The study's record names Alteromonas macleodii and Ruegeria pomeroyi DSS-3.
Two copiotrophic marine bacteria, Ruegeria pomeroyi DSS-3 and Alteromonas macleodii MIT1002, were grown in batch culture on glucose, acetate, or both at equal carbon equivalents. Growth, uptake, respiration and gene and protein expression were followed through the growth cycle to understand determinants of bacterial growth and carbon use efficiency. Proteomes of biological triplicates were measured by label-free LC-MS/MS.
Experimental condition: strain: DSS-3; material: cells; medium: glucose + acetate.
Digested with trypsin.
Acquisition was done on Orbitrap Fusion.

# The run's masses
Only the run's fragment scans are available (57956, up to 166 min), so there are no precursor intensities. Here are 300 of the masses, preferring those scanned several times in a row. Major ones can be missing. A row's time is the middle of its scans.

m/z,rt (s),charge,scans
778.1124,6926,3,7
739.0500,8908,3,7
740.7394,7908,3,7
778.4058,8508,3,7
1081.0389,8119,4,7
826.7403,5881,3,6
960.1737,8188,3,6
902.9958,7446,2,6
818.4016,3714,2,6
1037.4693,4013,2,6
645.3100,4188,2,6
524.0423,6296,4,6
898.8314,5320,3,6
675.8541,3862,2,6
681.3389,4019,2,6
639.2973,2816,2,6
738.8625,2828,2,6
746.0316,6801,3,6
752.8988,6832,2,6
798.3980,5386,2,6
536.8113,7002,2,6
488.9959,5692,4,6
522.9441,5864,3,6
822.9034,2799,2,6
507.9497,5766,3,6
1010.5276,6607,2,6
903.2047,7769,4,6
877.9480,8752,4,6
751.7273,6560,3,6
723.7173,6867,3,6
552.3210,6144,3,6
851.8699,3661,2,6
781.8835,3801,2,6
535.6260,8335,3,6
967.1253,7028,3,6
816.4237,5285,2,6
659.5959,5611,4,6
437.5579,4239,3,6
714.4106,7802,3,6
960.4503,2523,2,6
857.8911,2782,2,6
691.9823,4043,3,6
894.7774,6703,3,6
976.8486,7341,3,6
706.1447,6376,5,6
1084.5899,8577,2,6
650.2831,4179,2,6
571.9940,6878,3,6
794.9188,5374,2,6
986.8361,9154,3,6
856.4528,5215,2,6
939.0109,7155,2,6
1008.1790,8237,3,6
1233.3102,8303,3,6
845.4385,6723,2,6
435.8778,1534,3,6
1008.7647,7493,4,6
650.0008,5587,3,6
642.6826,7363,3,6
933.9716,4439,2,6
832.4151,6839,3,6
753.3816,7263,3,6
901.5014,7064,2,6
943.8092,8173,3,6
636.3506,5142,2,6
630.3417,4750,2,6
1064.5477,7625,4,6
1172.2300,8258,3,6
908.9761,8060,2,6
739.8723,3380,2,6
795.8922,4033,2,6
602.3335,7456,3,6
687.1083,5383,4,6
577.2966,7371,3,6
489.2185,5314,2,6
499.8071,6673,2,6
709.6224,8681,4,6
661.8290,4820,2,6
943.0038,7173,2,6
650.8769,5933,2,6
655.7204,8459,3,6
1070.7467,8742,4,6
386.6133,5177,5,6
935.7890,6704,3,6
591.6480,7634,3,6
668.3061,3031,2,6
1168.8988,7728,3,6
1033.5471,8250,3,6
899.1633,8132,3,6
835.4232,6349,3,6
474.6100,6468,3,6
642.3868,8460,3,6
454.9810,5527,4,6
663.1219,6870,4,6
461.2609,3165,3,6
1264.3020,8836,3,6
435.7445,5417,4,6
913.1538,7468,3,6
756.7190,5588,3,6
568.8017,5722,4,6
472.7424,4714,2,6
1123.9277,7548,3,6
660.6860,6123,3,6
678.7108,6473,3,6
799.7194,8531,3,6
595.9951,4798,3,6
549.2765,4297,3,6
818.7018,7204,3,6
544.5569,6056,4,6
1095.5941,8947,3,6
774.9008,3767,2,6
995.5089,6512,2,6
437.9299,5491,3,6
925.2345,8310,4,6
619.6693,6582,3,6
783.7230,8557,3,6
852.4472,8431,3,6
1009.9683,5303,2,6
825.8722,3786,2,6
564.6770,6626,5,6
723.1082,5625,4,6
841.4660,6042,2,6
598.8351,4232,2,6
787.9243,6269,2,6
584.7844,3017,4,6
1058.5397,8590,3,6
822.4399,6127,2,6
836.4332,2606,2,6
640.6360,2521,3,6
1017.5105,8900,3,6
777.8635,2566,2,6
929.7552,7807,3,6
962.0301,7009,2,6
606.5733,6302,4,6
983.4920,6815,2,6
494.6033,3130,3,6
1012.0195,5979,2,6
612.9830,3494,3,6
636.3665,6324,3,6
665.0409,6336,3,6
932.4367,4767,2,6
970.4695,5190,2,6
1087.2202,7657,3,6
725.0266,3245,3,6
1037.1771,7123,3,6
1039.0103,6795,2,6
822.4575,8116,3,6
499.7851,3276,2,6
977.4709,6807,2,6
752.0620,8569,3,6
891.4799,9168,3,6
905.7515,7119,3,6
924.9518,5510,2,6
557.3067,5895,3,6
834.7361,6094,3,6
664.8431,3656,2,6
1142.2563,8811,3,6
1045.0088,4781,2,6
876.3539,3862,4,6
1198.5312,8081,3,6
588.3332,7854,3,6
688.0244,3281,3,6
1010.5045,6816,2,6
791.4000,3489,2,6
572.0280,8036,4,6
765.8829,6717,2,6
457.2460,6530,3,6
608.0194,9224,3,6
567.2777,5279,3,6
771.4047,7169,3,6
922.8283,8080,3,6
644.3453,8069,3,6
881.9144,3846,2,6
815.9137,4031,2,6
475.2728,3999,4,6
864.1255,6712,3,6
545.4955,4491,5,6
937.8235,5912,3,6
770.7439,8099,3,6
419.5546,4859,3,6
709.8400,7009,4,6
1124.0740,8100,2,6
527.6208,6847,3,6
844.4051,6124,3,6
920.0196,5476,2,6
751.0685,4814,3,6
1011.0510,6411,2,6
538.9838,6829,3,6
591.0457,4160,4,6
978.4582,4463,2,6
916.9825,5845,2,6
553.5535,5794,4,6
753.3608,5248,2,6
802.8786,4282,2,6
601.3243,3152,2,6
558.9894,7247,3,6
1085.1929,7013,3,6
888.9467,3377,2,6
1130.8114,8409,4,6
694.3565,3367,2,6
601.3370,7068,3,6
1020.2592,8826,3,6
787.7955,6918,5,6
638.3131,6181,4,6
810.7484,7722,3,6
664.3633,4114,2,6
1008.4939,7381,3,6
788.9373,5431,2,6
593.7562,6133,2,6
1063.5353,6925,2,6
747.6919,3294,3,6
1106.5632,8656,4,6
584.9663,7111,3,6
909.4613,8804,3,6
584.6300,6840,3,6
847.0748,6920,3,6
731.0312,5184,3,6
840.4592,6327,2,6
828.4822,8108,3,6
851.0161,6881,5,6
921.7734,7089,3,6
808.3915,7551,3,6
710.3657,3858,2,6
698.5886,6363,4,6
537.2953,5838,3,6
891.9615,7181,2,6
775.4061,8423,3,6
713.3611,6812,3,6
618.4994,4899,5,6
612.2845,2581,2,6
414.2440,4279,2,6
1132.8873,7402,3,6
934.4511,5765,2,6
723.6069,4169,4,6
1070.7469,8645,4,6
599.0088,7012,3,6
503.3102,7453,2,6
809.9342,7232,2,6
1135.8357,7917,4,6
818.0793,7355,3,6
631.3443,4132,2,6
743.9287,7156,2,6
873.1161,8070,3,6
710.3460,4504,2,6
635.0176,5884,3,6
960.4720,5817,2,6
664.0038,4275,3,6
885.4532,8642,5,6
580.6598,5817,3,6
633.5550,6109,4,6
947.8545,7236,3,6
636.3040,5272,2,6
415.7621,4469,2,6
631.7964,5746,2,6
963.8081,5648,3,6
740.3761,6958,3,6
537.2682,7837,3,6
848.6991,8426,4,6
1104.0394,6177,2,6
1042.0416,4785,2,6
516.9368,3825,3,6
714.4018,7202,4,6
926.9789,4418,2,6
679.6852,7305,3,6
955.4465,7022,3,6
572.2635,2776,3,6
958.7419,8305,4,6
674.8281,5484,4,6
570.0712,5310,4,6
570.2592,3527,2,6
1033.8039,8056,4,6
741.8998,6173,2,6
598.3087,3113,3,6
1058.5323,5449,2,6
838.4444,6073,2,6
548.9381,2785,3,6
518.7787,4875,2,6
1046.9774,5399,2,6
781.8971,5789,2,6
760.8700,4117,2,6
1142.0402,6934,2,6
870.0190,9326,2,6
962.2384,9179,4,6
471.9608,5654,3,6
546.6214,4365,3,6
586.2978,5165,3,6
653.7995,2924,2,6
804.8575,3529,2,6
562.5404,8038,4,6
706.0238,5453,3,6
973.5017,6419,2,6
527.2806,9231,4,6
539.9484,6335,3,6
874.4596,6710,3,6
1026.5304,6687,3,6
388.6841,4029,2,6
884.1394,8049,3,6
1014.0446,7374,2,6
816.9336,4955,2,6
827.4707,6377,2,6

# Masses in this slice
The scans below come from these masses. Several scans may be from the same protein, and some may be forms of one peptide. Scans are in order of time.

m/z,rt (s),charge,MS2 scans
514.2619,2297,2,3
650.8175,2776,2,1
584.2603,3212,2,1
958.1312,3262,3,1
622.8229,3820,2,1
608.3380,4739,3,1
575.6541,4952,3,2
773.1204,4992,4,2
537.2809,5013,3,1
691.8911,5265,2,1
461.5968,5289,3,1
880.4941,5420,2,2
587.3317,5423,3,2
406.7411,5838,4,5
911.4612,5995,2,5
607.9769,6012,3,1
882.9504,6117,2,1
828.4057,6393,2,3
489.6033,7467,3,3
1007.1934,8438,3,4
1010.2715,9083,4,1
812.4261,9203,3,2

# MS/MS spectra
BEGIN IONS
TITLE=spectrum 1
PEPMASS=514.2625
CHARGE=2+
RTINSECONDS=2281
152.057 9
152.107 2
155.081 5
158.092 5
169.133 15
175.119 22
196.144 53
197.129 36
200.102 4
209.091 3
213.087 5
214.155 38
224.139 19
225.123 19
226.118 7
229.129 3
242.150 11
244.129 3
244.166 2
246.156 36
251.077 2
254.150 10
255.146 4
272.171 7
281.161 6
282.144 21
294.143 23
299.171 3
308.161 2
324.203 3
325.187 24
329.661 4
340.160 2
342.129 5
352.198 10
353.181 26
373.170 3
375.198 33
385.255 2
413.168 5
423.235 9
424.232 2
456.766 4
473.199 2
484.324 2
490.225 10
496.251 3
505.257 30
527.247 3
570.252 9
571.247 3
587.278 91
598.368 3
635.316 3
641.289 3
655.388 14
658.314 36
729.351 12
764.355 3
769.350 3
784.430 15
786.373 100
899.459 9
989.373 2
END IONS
Assignment: QLGAAPDEAR, probability 0.99
Protein: 3-carboxy-cis,cis-muconate cycloisomerase (pcaB, Q5LKE9)
Peak identities:
786.373  y8
587.278  y5
214.155  a2
246.156  y2
658.314  y6
375.198  y3
505.257  precursor-H2O^2+
353.181  b4-NH3
294.143  y5^2+
175.119  y1
282.144  b3-NH3
224.139  b2-H2O
225.123  b2-NH3
729.351  y7
242.150  b2
490.225  y4
352.198  b4-H2O
899.459  y9
570.252  y5-NH3
423.235  b5-H2O
281.161  b3-H2O
213.087  internal PD
342.129  internal PDE
158.092  y1-NH3
413.168  internal APDE
329.661  y6^2+
200.102  internal GAA
635.316  b7-H2O
641.289  y6-NH3
299.171  b3
764.355  b8-H2O
229.129  y2-NH3
769.350  y8-NH3
473.199  y4-NH3

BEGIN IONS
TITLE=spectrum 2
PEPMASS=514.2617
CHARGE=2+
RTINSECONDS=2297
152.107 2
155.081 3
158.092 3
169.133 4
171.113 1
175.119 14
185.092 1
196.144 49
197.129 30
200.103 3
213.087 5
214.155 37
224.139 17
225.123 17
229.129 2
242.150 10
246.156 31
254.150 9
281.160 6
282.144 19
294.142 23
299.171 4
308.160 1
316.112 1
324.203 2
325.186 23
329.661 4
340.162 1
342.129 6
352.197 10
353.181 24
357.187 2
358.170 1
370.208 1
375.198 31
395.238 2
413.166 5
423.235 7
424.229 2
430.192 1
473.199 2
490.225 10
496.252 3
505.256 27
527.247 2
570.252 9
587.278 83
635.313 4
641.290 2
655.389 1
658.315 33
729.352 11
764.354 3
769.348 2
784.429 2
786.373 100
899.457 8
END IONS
The same precursor as scan 1 and at about the same time. Shared peaks include scan 1's y4, y5, y5^2+, y6, y6^2+, y7, y8 and y9.
Assignment: QLGAAPDEAR, probability 0.99
Protein: 3-carboxy-cis,cis-muconate cycloisomerase (pcaB, Q5LKE9)
Peak identities:
786.373  y8
587.278  y5
214.155  a2
658.315  y6
375.198  y3
246.156  y2
505.256  precursor-H2O^2+
353.181  b4-NH3
294.142  y5^2+
282.144  b3-NH3
225.123  b2-NH3
224.139  b2-H2O
175.119  y1
729.352  y7
490.225  y4
352.197  b4-H2O
242.150  b2
570.252  y5-NH3
899.457  y9
423.235  b5-H2O
342.129  internal PDE
281.160  b3-H2O
213.087  internal PD
413.166  internal APDE
329.661  y6^2+
635.313  b7-H2O
299.171  b3
158.092  y1-NH3
200.103  internal GAA
764.354  b8-H2O
769.348  y8-NH3
357.187  y3-H2O
229.129  y2-NH3
473.199  y4-NH3
641.290  y6-NH3
370.208  b4
171.113  internal LG
185.092  internal PD-CO
316.112  internal DEA
358.170  y3-NH3

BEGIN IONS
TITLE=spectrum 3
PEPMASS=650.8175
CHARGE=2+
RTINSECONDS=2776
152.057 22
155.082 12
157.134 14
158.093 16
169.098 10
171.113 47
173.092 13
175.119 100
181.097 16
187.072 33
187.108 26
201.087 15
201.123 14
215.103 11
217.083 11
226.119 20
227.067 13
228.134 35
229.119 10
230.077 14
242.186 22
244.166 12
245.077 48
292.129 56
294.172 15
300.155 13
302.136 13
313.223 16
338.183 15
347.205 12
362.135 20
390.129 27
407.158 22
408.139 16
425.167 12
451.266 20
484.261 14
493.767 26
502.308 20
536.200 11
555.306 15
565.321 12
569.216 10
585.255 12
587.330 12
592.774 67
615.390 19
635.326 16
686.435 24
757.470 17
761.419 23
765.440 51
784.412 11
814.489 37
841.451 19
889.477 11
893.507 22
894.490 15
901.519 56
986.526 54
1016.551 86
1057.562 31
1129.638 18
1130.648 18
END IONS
Assignment: EDYQLPAHTAR, probability 0.99
Protein: Methyltransferase domain-containing protein (SPO3754, Q5LM09)
Peak identities:
175.119  y1
765.440  y7
245.077  b2
390.129  b3-H2O
407.158  internal DYQ
893.507  y8
408.139  b3
158.093  y1-NH3
635.326  y6-NH3
555.306  y5
484.261  y4
227.067  b2-H2O
347.205  y3
536.200  b4
217.083  a2
Probably mixed in: VAIDSGAAIQAKR [z=2] - b2 171.113, y4 502.308, y5 615.390, y6 686.435, y7 757.470, y8 814.489, y9 901.519, y10 1016.551, y11 1129.638

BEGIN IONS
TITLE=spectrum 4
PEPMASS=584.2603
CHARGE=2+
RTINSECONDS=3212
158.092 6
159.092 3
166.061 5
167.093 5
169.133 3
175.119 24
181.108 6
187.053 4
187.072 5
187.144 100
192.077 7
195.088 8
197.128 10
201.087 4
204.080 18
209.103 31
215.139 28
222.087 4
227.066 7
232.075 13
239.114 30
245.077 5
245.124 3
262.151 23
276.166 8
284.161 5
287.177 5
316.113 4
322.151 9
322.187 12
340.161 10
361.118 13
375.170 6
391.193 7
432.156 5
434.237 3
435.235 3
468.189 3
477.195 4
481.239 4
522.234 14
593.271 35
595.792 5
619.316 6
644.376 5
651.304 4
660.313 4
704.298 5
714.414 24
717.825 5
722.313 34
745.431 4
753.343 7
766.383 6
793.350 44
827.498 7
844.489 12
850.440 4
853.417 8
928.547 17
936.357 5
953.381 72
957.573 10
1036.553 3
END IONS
Assignment: TLC(cam)AEAMESR, probability 0.99
Protein: 3-carboxy-cis,cis-muconate cycloisomerase (pcaB, Q5LKE9)
Peak identities:
187.144  a2
953.381  y8
793.350  y7
593.271  y5
722.313  y6
215.139  b2
175.119  y1
262.151  y2
204.080  internal C(cam)A-CO
522.234  y4
232.075  internal C(cam)A
361.118  internal C(cam)AE
197.128  b2-H2O
391.193  y3
375.170  b3
158.092  y1-NH3
936.357  y8-NH3
432.156  internal C(cam)AEA
704.298  y6-H2O
477.195  y8^2+
201.087  internal AE
245.124  y2-NH3
468.189  y8-H2O^2+

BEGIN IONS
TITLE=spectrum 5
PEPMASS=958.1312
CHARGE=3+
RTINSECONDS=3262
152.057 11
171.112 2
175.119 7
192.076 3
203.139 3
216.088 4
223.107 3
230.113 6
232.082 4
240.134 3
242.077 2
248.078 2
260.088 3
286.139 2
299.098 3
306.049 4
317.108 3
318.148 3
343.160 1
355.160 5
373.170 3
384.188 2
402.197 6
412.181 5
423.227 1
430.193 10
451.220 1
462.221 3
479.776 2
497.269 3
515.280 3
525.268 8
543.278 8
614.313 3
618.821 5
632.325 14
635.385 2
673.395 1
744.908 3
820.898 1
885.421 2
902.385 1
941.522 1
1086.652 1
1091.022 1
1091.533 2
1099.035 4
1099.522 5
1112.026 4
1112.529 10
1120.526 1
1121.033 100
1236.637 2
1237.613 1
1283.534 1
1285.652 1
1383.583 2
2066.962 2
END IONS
Assignment: unknown

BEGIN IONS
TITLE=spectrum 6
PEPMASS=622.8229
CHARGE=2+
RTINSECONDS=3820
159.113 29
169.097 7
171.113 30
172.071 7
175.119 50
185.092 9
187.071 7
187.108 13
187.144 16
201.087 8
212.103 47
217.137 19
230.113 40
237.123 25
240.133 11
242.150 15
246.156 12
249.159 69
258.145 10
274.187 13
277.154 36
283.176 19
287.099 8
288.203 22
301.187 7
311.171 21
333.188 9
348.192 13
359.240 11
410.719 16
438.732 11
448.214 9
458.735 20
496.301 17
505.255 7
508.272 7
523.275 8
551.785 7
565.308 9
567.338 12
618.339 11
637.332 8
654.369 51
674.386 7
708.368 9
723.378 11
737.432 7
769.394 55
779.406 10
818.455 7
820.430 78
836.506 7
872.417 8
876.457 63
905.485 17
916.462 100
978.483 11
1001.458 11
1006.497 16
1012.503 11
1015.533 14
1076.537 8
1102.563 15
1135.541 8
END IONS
Assignment: AASVFDSAHLAR, probability 0.99
Protein: 3-carboxy-cis,cis-muconate cycloisomerase (pcaB, Q5LKE9)
Peak identities:
916.462  y8
769.394  y7
654.369  y6
175.119  y1
212.103  b3-H2O
230.113  b3
311.171  b4-H2O
458.735  y8^2+
496.301  y4
1102.563  y10
1015.533  y9
246.156  y2
567.338  y5
240.133  internal ASV-H2O
359.240  y3
258.145  internal ASV
508.272  y9^2+
551.785  y10^2+

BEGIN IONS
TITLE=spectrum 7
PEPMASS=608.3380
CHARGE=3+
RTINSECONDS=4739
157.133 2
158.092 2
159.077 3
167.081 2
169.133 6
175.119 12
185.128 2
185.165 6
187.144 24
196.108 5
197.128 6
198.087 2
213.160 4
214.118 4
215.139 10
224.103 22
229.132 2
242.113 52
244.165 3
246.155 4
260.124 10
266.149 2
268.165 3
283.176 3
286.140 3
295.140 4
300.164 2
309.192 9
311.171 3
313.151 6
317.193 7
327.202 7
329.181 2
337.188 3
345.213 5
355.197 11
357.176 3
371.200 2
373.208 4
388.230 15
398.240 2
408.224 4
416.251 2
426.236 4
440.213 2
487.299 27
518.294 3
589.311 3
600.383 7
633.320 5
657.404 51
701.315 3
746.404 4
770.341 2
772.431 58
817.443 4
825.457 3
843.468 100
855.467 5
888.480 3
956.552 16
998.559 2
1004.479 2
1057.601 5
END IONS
Assignment: LDGAVPRQAIRELNDR, probability 0.65
Protein: DUF3768 domain-containing protein (KBY27_21930, A0A9Q3WQ00), if the peptide is right
Peak identities:
175.119  y1
357.176  b4
286.140  b3
329.181  a4
158.092  y1-NH3
Probably mixed in: GTTIADGIVAAAR [z=2] - b2 159.077, y2 246.155, b3 260.124, y3 317.193, b4 373.208, y4 388.230, y5 487.299, y6 600.383, y7 657.404, y8 772.431, y9 843.468, y10 956.552, y11 1057.601

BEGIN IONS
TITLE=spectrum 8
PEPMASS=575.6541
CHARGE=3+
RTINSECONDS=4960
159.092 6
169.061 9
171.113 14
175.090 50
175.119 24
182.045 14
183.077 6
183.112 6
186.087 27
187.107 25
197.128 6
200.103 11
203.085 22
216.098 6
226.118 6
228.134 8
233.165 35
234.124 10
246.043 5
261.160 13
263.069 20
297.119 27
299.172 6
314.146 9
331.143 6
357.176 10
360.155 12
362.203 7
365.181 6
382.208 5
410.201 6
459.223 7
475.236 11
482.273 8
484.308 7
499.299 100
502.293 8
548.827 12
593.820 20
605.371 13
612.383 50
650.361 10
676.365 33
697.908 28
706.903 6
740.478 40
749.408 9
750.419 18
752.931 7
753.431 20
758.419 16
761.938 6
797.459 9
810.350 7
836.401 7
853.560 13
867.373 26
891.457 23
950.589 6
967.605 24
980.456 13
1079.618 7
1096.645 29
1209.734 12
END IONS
Assignment: MAQGQIENLKLPQVR, probability 0.99
Protein: Methyltransferase domain-containing protein (SPO3754, Q5LM09)
Peak identities:
499.299  y4
175.090  a2
612.383  y5
740.478  y6
1096.645  y9
697.908  y12^2+
186.087  internal QG
175.119  y1
967.605  y8
203.085  b2
753.431  y13-NH3^2+
853.560  y7
605.371  y10^2+
548.827  y9^2+
1209.734  y10
200.103  internal AQ
357.176  internal IEN
797.459  y14^2+
314.146  internal QGQ
482.273  y4-NH3
228.134  internal NL
752.931  y13-H2O^2+
1079.618  y9-NH3
484.308  y8^2+
226.118  internal PQ
299.172  internal GQI
331.143  b3
761.938  y13^2+

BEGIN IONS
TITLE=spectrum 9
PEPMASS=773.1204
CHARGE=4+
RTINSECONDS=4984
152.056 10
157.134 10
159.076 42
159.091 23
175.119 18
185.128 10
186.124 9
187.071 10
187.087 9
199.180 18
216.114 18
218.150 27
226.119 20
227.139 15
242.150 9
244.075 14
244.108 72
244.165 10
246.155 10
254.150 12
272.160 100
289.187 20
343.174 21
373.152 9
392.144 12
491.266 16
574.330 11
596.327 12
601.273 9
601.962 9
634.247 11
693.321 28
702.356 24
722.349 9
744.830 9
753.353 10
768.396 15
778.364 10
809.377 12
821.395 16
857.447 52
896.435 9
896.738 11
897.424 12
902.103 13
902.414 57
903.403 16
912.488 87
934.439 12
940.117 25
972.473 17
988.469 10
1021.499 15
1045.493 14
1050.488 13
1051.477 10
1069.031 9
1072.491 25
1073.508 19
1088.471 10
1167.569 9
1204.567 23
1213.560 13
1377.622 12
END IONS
Assignment: not identified

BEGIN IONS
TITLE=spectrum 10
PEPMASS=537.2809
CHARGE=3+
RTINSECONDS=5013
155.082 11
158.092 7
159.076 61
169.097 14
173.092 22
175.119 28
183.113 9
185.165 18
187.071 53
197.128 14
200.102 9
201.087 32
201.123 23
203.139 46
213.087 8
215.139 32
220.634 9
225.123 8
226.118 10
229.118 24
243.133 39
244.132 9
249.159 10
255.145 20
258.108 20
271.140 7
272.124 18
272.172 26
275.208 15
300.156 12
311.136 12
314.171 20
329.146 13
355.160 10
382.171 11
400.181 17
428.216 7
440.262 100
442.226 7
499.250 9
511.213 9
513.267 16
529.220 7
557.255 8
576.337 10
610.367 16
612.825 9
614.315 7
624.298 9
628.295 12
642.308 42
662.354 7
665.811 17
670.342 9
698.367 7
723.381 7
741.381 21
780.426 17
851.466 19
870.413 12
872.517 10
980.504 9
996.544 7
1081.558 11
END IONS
Assignment: DAIETDLNQGIPAPR, probability 0.90
Protein: Methyltransferase domain-containing protein (SPO3754, Q5LM09)
Peak identities:
440.262  y4
159.076  a2
187.071  b2
175.119  y1
272.172  y2
255.145  y2-NH3
314.171  internal AIE
610.367  y6
300.156  b3
220.634  y4^2+
158.092  y1-NH3

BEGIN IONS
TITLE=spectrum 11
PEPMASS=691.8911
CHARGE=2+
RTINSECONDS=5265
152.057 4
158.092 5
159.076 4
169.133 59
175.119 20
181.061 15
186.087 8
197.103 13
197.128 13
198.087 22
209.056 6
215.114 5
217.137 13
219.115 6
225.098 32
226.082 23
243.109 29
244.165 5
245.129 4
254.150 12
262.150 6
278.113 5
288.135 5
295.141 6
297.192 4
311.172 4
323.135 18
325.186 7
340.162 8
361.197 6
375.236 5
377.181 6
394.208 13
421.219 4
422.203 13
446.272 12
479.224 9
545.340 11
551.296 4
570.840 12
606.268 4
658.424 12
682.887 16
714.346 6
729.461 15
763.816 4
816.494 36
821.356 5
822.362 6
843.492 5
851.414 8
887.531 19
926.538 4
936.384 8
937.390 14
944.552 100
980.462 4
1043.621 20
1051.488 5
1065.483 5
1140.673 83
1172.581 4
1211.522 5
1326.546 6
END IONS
Assignment: QNPVGASALVALSR, probability 0.99
Protein: 3-carboxy-cis,cis-muconate cycloisomerase (pcaB, Q5LKE9)
Peak identities:
944.552  y10
1140.673  y12
169.133  internal PV-CO
816.494  y8
225.098  b2-H2O
243.109  b2
226.082  b2-NH3
175.119  y1
1043.621  y11
887.531  y9
323.135  b3-NH3
682.887  precursor-H2O^2+
729.461  y7
422.203  b4-NH3
197.128  internal PV
446.272  y4
570.840  y12^2+
658.424  y6
254.150  internal PVG
545.340  y5
479.224  b5-NH3
340.162  b3
325.186  internal PVGA
262.150  y2
158.092  y1-NH3
215.114  a2
375.236  y3
926.538  y10-H2O
421.219  b4-H2O
311.172  internal NPV
159.076  internal AS

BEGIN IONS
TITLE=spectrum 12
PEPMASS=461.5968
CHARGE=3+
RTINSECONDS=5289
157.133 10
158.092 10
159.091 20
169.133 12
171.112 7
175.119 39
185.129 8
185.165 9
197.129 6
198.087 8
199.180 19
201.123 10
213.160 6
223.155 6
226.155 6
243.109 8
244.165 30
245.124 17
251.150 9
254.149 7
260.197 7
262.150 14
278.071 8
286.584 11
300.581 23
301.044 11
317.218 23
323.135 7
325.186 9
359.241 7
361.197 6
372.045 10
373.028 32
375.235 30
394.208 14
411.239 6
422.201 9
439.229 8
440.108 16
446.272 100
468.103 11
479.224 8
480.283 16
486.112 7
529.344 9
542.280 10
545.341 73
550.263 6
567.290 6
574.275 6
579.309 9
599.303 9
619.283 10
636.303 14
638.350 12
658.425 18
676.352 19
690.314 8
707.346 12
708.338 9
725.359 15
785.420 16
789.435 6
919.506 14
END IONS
The same neutral mass as scan 11, at another charge and at about the same time. Shared peaks include that scan's b2, y1, y2, y3, y4, y5 and y6.
Assignment: QNPVGASALVALSR, probability 0.99
Protein: 3-carboxy-cis,cis-muconate cycloisomerase (pcaB, Q5LKE9)
Peak identities:
446.272  y4
545.341  y5
175.119  y1
375.235  y3
658.425  y6
245.124  y2-NH3
725.359  b8
262.150  y2
919.506  b10-H2O
169.133  internal PV-CO
707.346  b8-H2O
158.092  y1-NH3
201.123  internal LS
157.133  internal AL-CO
422.201  b4-NH3
185.165  internal LV-CO
708.338  b8-NH3
325.186  internal PVGA
243.109  b2
185.129  internal AL
479.224  b5-NH3
439.229  b4
171.112  internal VA
254.149  internal PVG
323.135  b3-NH3
567.290  b6
550.263  b6-NH3
213.160  internal LV
197.129  internal PV

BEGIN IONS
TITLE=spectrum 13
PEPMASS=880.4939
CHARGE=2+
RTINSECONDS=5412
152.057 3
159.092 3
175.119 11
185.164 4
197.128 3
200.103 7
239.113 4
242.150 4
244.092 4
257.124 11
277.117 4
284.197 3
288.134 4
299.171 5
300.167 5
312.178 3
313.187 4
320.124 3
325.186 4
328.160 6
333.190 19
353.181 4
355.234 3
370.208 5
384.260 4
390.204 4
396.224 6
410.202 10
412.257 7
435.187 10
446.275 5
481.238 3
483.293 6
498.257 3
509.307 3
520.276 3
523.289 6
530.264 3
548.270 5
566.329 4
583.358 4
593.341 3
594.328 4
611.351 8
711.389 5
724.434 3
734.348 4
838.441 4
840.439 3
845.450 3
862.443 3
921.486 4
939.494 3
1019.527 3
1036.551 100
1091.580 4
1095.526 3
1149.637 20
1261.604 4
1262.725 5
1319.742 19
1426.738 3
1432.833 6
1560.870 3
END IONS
Assignment: AQGALGLIPVESAGAIHR, probability 0.99
Protein: 3-carboxy-cis,cis-muconate cycloisomerase (pcaB, Q5LKE9)
Peak identities:
1036.551  y10
1149.637  y11
1319.742  y13
257.124  b3
175.119  y1
611.351  b7
200.103  b2
1432.833  y14
328.160  b4
711.389  y7
1262.725  y12
370.208  internal QGAL
299.171  internal GALG
300.167  a4
242.150  internal GAL
583.358  a7
921.486  y9-H2O
313.187  internal AGAI
594.328  b7-NH3
239.113  b3-H2O
284.197  internal LGL
593.341  b7-H2O
1019.527  y10-NH3
939.494  y9
840.439  y8
1560.870  y16
197.128  internal PV
481.238  b6-NH3
355.234  internal ALGL
724.434  b8
312.178  y2

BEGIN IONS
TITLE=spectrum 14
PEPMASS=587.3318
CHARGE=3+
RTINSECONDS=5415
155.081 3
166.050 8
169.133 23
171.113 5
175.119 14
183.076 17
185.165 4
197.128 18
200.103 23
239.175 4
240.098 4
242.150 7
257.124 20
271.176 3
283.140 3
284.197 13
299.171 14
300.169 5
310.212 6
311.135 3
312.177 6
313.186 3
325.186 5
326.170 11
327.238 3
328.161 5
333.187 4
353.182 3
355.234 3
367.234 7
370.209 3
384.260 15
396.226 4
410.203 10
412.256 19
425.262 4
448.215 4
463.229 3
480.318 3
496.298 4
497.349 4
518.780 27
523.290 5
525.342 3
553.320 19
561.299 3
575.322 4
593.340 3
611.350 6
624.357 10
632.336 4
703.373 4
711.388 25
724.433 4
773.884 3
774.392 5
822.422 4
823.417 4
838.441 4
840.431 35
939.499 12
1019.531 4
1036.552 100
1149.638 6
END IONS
Same neutral mass as scan 13, in a different charge state and at about the same time. The peaks in common include that scan's b8, y1, y2, y7, y8, y9, y10 and y11.
Assignment: AQGALGLIPVESAGAIHR, probability 0.99
Protein: 3-carboxy-cis,cis-muconate cycloisomerase (pcaB, Q5LKE9)
Peak identities:
1036.552  y10
840.431  y8
518.780  y10^2+
711.388  y7
200.103  b2
169.133  internal PV-CO
257.124  b3
553.320  y5
197.128  internal PV
183.076  b2-NH3
175.119  y1
299.171  internal GALG
284.197  internal LGL
939.499  y9
326.170  internal PVE
624.357  y6
242.150  internal GAL
1149.638  y11
310.212  internal IPV
312.177  y2
611.350  b7
328.161  b4
171.113  internal LG
300.169  a4
1019.531  y10-NH3
425.262  y3
575.322  y11^2+
240.098  b3-NH3
496.298  y4
724.433  b8
822.422  y8-H2O
313.186  internal AGAI
355.234  internal ALGL
593.340  b7-H2O
370.209  internal QGAL
311.135  b4-NH3

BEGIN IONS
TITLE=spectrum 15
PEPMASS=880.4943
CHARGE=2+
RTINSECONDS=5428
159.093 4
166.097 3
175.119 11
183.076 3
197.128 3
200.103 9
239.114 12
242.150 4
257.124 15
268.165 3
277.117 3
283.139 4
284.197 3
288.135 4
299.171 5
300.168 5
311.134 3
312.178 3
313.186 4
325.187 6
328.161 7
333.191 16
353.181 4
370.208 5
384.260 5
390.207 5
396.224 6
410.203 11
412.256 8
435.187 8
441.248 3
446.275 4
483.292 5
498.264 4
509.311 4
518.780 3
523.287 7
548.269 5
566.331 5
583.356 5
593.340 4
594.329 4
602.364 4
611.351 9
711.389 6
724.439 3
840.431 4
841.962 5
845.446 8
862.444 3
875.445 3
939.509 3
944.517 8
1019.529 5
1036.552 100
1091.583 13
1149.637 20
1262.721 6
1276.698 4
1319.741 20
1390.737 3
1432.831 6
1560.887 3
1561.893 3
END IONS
Same neutral mass as scan 14, in a different charge state and at about the same time. Recurring here: that scan's b8, y1, y2, y7, y8, y10, y10^2+ and y11.
Assignment: AQGALGLIPVESAGAIHR, probability 0.99
Protein: 3-carboxy-cis,cis-muconate cycloisomerase (pcaB, Q5LKE9)
Peak identities:
1036.552  y10
1319.741  y13
1149.637  y11
257.124  b3
239.114  b3-H2O
175.119  y1
200.103  b2
611.351  b7
328.161  b4
1432.831  y14
711.389  y7
1262.721  y12
583.356  a7
370.208  internal QGAL
1019.529  y10-NH3
299.171  internal GALG
300.168  a4
242.150  internal GAL
313.186  internal AGAI
498.264  b6
594.329  b7-NH3
840.431  y8
593.340  b7-H2O
284.197  internal LGL
441.248  b5
1561.893  y16 13C
518.780  y10^2+
197.128  internal PV
183.076  b2-NH3
1560.887  y16
724.439  b8
311.134  b4-NH3
312.178  y2
Probably mixed in: HTVAQANATLDENGKFVNELVNTR [z=3] - y3 390.207, y5 602.364, y7 845.446, y8 944.517, y9 1091.583, y11 1276.698, y12 1390.737

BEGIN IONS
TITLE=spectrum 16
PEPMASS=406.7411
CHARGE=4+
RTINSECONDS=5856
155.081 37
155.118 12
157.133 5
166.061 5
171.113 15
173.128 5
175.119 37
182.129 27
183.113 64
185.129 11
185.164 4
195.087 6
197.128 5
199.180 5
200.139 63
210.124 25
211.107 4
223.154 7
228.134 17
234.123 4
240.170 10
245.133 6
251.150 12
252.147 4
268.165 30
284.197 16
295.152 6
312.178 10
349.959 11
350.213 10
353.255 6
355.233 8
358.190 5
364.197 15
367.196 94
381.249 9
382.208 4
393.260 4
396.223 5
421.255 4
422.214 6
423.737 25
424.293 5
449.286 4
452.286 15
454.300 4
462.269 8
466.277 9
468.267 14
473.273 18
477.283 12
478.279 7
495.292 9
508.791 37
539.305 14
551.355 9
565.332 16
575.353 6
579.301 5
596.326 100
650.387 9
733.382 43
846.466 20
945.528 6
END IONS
Assignment: QVPGLLAVLHGAGVHR, probability 0.99
Protein: 3-carboxy-cis,cis-muconate cycloisomerase (pcaB, Q5LKE9)
Peak identities:
596.326  y6
367.196  y7^2+
200.139  a2
733.382  y7
175.119  y1
508.791  y10^2+
155.081  internal PG
268.165  internal PGL
210.124  b2-H2O
423.737  y8^2+
846.466  y8
473.273  y9^2+
228.134  b2
284.197  internal GLL
565.332  y11^2+
452.286  internal PGLLA
364.197  b4-H2O
171.113  internal GL
539.305  y5
468.267  y4
477.283  b5-H2O
251.150  internal LH
185.129  internal LA
349.959  y14^4+
350.213  y14^4+ 13C
312.178  y2
466.277  y14^3+
495.292  b5
650.387  y13^2+
381.249  internal PGLL
551.355  internal PGLLAV
355.233  internal GLLA
223.154  internal LH-CO
295.152  y2-NH3
195.087  internal HG
945.528  y9
245.133  y7^3+
157.133  internal LA-CO
197.128  internal VP
579.301  y6-NH3
382.208  b4
211.107  b2-NH3
421.255  internal AVLH

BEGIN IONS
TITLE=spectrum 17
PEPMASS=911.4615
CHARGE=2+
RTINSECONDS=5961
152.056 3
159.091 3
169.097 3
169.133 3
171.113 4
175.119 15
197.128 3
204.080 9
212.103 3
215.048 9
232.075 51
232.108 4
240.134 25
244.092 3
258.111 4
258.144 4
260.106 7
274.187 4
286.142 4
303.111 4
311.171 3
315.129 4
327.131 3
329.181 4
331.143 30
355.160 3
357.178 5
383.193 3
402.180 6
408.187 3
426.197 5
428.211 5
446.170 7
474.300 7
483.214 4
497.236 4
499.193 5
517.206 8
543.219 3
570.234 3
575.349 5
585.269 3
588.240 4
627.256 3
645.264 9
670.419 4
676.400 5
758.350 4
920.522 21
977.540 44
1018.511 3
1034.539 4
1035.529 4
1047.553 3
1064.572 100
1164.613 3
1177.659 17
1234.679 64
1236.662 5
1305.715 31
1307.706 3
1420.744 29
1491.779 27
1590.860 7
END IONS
Assignment: AC(cam)VADAGISGPFTTSLVR, probability 0.99
Protein: Lipoprotein (SPO0360a, V5UZ01)
Peak identities:
1064.572  y10
1234.679  y12
232.075  b2
977.540  y9
1305.715  y13
331.143  b3
1420.744  y14
1491.779  y15
240.134  internal GIS-H2O
920.522  y8
1177.659  y11
175.119  y1
645.264  b7
204.080  a2
517.206  b5
260.106  internal C(cam)V
446.170  internal C(cam)VAD
1590.860  y16
474.300  y4
402.180  b4
575.349  y5
499.193  b5-H2O
357.178  internal VADA
676.400  y6
274.187  y2
329.181  internal AGIS
171.113  internal VA
286.142  internal VAD
315.129  internal ADAG
258.144  internal GIS
588.240  b6
758.350  b8
627.256  b7-H2O
244.092  internal DAG
570.234  b6-H2O
1047.553  y10-NH3

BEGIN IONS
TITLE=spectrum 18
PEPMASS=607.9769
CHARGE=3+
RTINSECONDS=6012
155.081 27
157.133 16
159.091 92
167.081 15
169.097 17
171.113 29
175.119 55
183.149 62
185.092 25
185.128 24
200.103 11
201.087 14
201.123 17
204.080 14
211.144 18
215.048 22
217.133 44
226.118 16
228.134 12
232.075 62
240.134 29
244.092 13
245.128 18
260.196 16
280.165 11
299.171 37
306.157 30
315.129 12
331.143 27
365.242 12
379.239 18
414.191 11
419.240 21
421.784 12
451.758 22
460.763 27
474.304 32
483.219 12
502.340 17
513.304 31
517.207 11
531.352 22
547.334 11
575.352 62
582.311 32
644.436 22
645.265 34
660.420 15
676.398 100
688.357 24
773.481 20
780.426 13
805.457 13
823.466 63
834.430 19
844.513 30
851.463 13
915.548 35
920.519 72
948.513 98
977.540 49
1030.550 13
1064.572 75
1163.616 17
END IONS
The same neutral mass as scan 17, at another charge. Recurring here: that scan's b7, y1, y4, y5, y6, y8, y9 and y10.
Assignment: AC(cam)VADAGISGPFTTSLVR, probability 0.99
Protein: Lipoprotein (SPO0360a, V5UZ01)
Peak identities:
676.398  y6
1064.572  y10
920.519  y8
823.466  y7
232.075  b2
575.352  y5
175.119  y1
977.540  y9
645.265  b7
474.304  y4
331.143  b3
460.763  y8^2+
451.758  y8-H2O^2+
204.080  a2
805.457  y7-H2O
244.092  internal DAG
315.129  internal ADAG
517.207  b5
Probably mixed in: GIQAAEISAILK [z=2] - b2 171.113, y2 260.196, b3 299.171, y5 531.352, y6 644.436, y7 773.481, y8 844.513, y9 915.548

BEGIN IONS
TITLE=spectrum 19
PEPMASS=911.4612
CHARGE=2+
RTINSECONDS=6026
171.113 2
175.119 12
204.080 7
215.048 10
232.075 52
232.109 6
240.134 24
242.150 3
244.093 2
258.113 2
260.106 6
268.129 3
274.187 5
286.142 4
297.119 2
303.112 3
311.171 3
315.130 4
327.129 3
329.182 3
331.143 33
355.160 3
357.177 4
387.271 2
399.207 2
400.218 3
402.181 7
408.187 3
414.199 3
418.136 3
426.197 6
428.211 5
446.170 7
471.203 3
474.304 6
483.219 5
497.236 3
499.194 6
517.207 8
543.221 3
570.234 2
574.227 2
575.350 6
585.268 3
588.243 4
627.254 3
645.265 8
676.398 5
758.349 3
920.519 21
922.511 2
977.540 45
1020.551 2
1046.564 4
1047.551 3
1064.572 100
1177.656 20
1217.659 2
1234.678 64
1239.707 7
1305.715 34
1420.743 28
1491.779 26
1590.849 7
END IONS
Same precursor as scan 17. Shared peaks include that scan's y9, y10, y11, y12, y13, y14, y15 and y16.
Assignment: AC(cam)VADAGISGPFTTSLVR, probability 0.99
Protein: Lipoprotein (SPO0360a, V5UZ01)
Peak identities:
1064.572  y10
1234.678  y12
232.075  b2
977.540  y9
1305.715  y13
331.143  b3
1420.743  y14
1491.779  y15
920.519  y8
1177.656  y11
175.119  y1
517.207  b5
645.265  b7
204.080  a2
1590.849  y16
446.170  internal C(cam)VAD
402.181  b4
575.350  y5
499.194  b5-H2O
260.106  internal C(cam)V
232.109  internal C(cam)V-CO
474.304  y4
676.398  y6
274.187  y2
357.177  internal VADA
315.130  internal ADAG
286.142  internal VAD
588.243  b6
1046.564  y10-H2O
627.254  b7-H2O
1047.551  y10-NH3
758.349  b8
329.182  internal AGIS
242.150  internal AGI
1217.659  y12-NH3
387.271  y3
244.093  internal DAG
570.234  b6-H2O
171.113  internal VA

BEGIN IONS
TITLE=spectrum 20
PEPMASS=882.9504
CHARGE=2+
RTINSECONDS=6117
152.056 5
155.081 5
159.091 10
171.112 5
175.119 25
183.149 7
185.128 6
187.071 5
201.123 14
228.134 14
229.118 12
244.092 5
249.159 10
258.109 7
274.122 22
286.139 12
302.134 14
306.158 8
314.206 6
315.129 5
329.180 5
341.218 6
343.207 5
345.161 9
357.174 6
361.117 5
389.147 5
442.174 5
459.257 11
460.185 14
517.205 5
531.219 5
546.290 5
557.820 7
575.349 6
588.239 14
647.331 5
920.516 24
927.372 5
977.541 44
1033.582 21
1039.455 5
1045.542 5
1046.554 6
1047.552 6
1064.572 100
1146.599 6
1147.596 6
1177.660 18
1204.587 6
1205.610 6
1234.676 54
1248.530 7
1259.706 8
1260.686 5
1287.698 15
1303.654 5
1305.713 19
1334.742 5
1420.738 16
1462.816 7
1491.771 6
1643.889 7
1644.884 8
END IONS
Against scan 19, the neutral mass is about 57.02 Da lighter. Recurring here: that scan's y8, y9, y10, y11, y12, y13, y14 and y15. Shifted by that mass: that scan's b3 to 274.122, b4 to 345.161, b5 to 460.185, b6 to 531.219, b7 to 588.239.
Assignment: ACVADAGISGPFTTSLVR, probability 0.98
Protein: Lipoprotein (SPO0360a, V5UZ01)
Peak identities:
1064.572  y10
1234.676  y12
977.541  y9
175.119  y1
920.516  y8
274.122  b3
1305.713  y13
1177.660  y11
1420.738  y14
1287.698  y13-H2O
460.185  b5
201.123  internal IS
588.239  b7
286.139  internal VAD
345.161  b4
258.109  internal ADA
575.349  y5
357.174  internal VADA
1491.771  y15
1047.552  y10-NH3
1046.554  y10-H2O
171.112  internal VA
315.129  internal ADAG
329.180  internal AGIS
187.071  internal AD
389.147  internal CVAD
531.219  b6
155.081  internal GP
442.174  b5-H2O
244.092  internal DAG

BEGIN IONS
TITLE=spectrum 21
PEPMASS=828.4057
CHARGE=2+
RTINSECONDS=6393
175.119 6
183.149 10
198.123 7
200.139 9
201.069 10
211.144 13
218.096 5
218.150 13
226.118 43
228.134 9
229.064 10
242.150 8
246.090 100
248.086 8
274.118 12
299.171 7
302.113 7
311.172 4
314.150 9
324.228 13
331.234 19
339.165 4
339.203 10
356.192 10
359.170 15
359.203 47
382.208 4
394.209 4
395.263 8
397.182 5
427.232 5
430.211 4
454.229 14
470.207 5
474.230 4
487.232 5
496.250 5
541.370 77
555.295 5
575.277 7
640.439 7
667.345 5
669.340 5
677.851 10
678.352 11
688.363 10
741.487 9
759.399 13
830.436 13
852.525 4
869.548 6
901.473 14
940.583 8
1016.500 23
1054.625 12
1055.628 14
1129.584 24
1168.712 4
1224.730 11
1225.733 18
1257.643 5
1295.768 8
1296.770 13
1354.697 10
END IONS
Assignment: DWPQLDAAALTDPSR, probability 0.99
Protein: 3-carboxy-cis,cis-muconate cycloisomerase (pcaB, Q5LKE9)
Peak identities:
359.203  y3
1129.584  y11
1016.500  y10
901.473  y9
454.229  internal PQLD
759.399  y7
830.436  y8
274.118  a2
678.352  y13^2+ 13C
339.203  internal PQL
677.851  y13^2+
688.363  y6
1354.697  y13
302.113  b2
575.277  y5
175.119  y1
669.340  y13-NH3^2+
1257.643  y12
474.230  y4
Probably mixed in: MNIAGLNAQTVPILAK [z=2] - y2 218.150, b2 246.090, y3 331.234, b4 430.211, b5 487.232, y5 541.370, y6 640.439, y7 741.487, y8 869.548, y9 940.583, y10 1054.625, y12 1224.730, y13 1295.768

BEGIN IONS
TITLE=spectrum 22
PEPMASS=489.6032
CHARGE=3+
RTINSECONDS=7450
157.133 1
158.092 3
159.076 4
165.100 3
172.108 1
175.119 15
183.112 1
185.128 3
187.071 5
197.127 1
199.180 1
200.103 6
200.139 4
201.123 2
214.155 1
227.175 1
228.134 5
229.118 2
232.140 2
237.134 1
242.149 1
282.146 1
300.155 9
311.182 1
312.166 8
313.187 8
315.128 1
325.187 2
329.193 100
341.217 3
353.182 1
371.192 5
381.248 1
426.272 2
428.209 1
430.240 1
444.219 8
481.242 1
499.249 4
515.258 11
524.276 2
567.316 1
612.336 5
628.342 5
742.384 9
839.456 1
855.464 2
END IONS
Assignment: ADLAQLLNLADPGR, probability 0.99
Protein: 3-carboxy-cis,cis-muconate cycloisomerase (pcaB, Q5LKE9)
Peak identities:
329.193  y3
175.119  y1
515.258  y5
300.155  b3
742.384  y7
312.166  y3-NH3
313.187  internal LAQ
444.219  y4
200.103  internal AQ
228.134  internal LN
187.071  b2
612.336  b6
628.342  y6
371.192  b4
499.249  b5
159.076  a2
200.139  internal LN-CO
185.128  internal LA
341.217  internal LLN
158.092  y1-NH3
165.100  y3^2+
229.118  internal DL
426.272  internal LAQL
232.140  y2
855.464  y8
201.123  internal DL-CO
199.180  internal LL-CO
172.108  internal AQ-CO
353.182  b4-H2O
157.133  internal LA-CO
311.182  y3-H2O
227.175  internal LL
282.146  b3-H2O
839.456  b8
481.242  b5-H2O
242.149  internal QL
214.155  internal QL-CO

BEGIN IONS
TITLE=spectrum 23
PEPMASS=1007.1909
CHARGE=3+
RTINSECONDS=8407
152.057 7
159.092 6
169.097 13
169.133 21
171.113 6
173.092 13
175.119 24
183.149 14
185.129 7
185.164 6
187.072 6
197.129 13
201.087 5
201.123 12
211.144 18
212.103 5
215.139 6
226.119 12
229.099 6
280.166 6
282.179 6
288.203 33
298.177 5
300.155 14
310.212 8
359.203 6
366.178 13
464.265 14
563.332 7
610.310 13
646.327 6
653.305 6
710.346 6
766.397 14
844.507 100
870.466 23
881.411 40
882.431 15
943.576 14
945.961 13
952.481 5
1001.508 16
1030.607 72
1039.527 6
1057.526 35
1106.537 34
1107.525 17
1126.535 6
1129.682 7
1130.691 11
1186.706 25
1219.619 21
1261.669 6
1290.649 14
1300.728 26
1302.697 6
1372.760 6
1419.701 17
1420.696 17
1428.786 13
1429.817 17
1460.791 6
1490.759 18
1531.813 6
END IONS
Assignment: AAMEIHLDPGALAEATGANGVSVPALVAAFR, probability 0.99
Protein: 3-carboxy-cis,cis-muconate cycloisomerase (pcaB, Q5LKE9)
Peak identities:
844.507  y8
1030.607  y10
881.411  b8
1106.537  b11
1300.728  y13
1186.706  y12
175.119  y1
1219.619  b12
169.133  internal VP-CO
1490.759  b15
1420.696  b14 13C
1419.701  b14
1001.508  precursor-NH3^3+
464.265  y4
1290.649  b13
943.576  y9
766.397  b7
197.129  internal VP
1428.786  y15
173.092  internal AT
610.310  b12^2+
945.961  b20^2+
169.097  internal PA
366.178  internal HLD
226.119  internal PGA
185.129  internal AL
1129.682  y11
563.332  y5
171.113  internal VA
710.346  b14^2+
653.305  b6
201.087  internal AE

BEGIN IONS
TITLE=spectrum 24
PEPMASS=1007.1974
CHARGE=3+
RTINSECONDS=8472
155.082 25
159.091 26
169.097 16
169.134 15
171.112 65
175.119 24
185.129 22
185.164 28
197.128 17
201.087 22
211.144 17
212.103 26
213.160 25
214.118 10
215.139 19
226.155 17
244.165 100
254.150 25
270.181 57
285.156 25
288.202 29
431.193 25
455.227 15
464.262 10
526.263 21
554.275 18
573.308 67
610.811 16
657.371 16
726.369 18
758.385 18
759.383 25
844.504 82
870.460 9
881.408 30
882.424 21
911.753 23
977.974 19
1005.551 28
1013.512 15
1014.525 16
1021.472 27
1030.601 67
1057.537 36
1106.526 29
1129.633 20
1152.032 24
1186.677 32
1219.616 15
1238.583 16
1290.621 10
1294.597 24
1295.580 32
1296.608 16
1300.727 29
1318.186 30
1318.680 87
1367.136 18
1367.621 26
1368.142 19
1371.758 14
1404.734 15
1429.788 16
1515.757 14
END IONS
Same precursor as scan 23. The peaks in common include scan 23's b8, b11, b12, y1, y4, y8, y10 and y13.
Assignment: AAMEIHLDPGALAEATGANGVSVPALVAAFR, probability 0.90
Protein: 3-carboxy-cis,cis-muconate cycloisomerase (pcaB, Q5LKE9)
Peak identities:
844.504  y8
1030.601  y10
1186.677  y12
881.408  b8
1300.727  y13
1106.526  b11
175.119  y1
1219.616  b12
1371.758  y14
464.262  y4
Probably mixed in: AVNPGFENFSPSEAFKGFEAMWPTMPK [z=3] - b2 171.112, y2 244.165, b3 285.156, y5 573.308, y6 759.383, y11 1294.597

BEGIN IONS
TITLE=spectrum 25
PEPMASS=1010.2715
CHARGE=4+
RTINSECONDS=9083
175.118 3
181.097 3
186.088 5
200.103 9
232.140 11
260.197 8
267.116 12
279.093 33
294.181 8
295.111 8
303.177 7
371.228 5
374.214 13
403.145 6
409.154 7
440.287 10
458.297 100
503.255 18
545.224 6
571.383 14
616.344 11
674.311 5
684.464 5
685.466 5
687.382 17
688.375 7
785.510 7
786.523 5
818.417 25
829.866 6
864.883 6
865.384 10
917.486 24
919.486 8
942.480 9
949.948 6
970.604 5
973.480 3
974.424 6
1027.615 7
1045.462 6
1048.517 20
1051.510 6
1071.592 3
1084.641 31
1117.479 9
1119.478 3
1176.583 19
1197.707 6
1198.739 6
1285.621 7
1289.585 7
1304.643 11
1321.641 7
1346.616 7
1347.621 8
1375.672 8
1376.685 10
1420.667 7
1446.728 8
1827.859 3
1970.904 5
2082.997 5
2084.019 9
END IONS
Assignment: no peptide assigned
Seems to contain ions of: MYNFEFERPGSVAEAVAALKTEEAQALGGGQTLIPTLK [z=4] - y2 260.197, b2 295.111, b3 409.154, y4 458.297, y5 571.383, y6 684.464, y7 785.510, y10 1027.615, y11 1084.641, b8 1117.479, b19 2082.997

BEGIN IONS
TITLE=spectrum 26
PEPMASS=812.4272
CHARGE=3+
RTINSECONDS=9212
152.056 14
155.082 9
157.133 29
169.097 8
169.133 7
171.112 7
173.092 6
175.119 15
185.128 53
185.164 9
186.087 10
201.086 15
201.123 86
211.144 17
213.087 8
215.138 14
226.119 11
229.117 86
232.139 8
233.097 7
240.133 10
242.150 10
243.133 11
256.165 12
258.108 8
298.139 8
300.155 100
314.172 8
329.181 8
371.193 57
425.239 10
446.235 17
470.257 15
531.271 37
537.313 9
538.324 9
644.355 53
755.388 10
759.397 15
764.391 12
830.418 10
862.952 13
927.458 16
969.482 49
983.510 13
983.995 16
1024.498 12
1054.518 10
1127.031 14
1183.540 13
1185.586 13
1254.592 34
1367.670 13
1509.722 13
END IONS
Assignment: DLAAVLETLAALAESHADLPMAGR, probability 0.99
Protein: 3-carboxy-cis,cis-muconate cycloisomerase (pcaB, Q5LKE9)
Peak identities:
300.155  b3
229.117  b2
201.123  a2
371.193  b4
185.128  internal LA
644.355  y6
531.271  y5
1254.592  y12
157.133  internal LA-CO
211.144  internal LP
175.119  y1
201.086  internal AE
470.257  b5
215.138  internal TL
983.510  y19^2+
1509.722  y15
1367.670  y13
1183.540  y11
256.165  internal LAA
243.133  internal LE
1054.518  y10
242.150  internal AAV
830.418  y8
755.388  y15^2+
232.139  y2
314.172  y6-NH3^2+
171.112  internal AV
173.092  internal AE-CO

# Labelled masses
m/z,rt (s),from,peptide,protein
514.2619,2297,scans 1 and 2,QLGAAPDEAR,pcaB
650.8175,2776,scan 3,EDYQLPAHTAR,Methyltransferase domain-containing protein (Q5LM09)
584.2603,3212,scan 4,TLC(cam)AEAMESR,pcaB
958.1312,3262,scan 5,not assigned,-
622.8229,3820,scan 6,AASVFDSAHLAR,pcaB
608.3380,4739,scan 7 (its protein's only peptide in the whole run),LDGAVPRQAIRELNDR (uncertain),"DUF3768 domain-containing protein (A0A9Q3WQ00), if the peptide is right (rests on one peptide)"
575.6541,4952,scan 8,MAQGQIENLKLPQVR,Methyltransferase domain-containing protein (Q5LM09)
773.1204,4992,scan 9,not assigned,-
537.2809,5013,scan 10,DAIETDLNQGIPAPR,Methyltransferase domain-containing protein (Q5LM09)
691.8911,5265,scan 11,QNPVGASALVALSR,pcaB
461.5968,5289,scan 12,QNPVGASALVALSR,pcaB
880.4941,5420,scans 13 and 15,AQGALGLIPVESAGAIHR,pcaB
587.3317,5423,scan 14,AQGALGLIPVESAGAIHR,pcaB
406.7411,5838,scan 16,QVPGLLAVLHGAGVHR,pcaB
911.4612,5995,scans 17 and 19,AC(cam)VADAGISGPFTTSLVR,Lipoprotein (V5UZ01)
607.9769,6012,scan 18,AC(cam)VADAGISGPFTTSLVR,Lipoprotein (V5UZ01)
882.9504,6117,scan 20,ACVADAGISGPFTTSLVR,Lipoprotein (V5UZ01)
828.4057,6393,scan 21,DWPQLDAAALTDPSR,pcaB
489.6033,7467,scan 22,ADLAQLLNLADPGR,pcaB
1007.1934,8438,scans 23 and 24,AAMEIHLDPGALAEATGANGVSVPALVAAFR,pcaB
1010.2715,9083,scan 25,not assigned,-
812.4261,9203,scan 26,DLAAVLETLAALAESHADLPMAGR,pcaB

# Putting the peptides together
- Scans 1, 2, 4, 6, 11, 12, 13, 14, 15, 16, 21, 22, 23, 24 and 26: 10 peptides of 3-carboxy-cis,cis-muconate cycloisomerase (pcaB, Q5LKE9). These scans cover residues 2-13, 43-91, 131-154, 214-227, 283-312, 390-399 and 409-433 of its 445 residues.
- Scans 3, 8 and 10: 3 peptides of Methyltransferase domain-containing protein (SPO3754, Q5LM09). These scans cover residues 65-75, 129-143 and 199-213 of its 236 residues.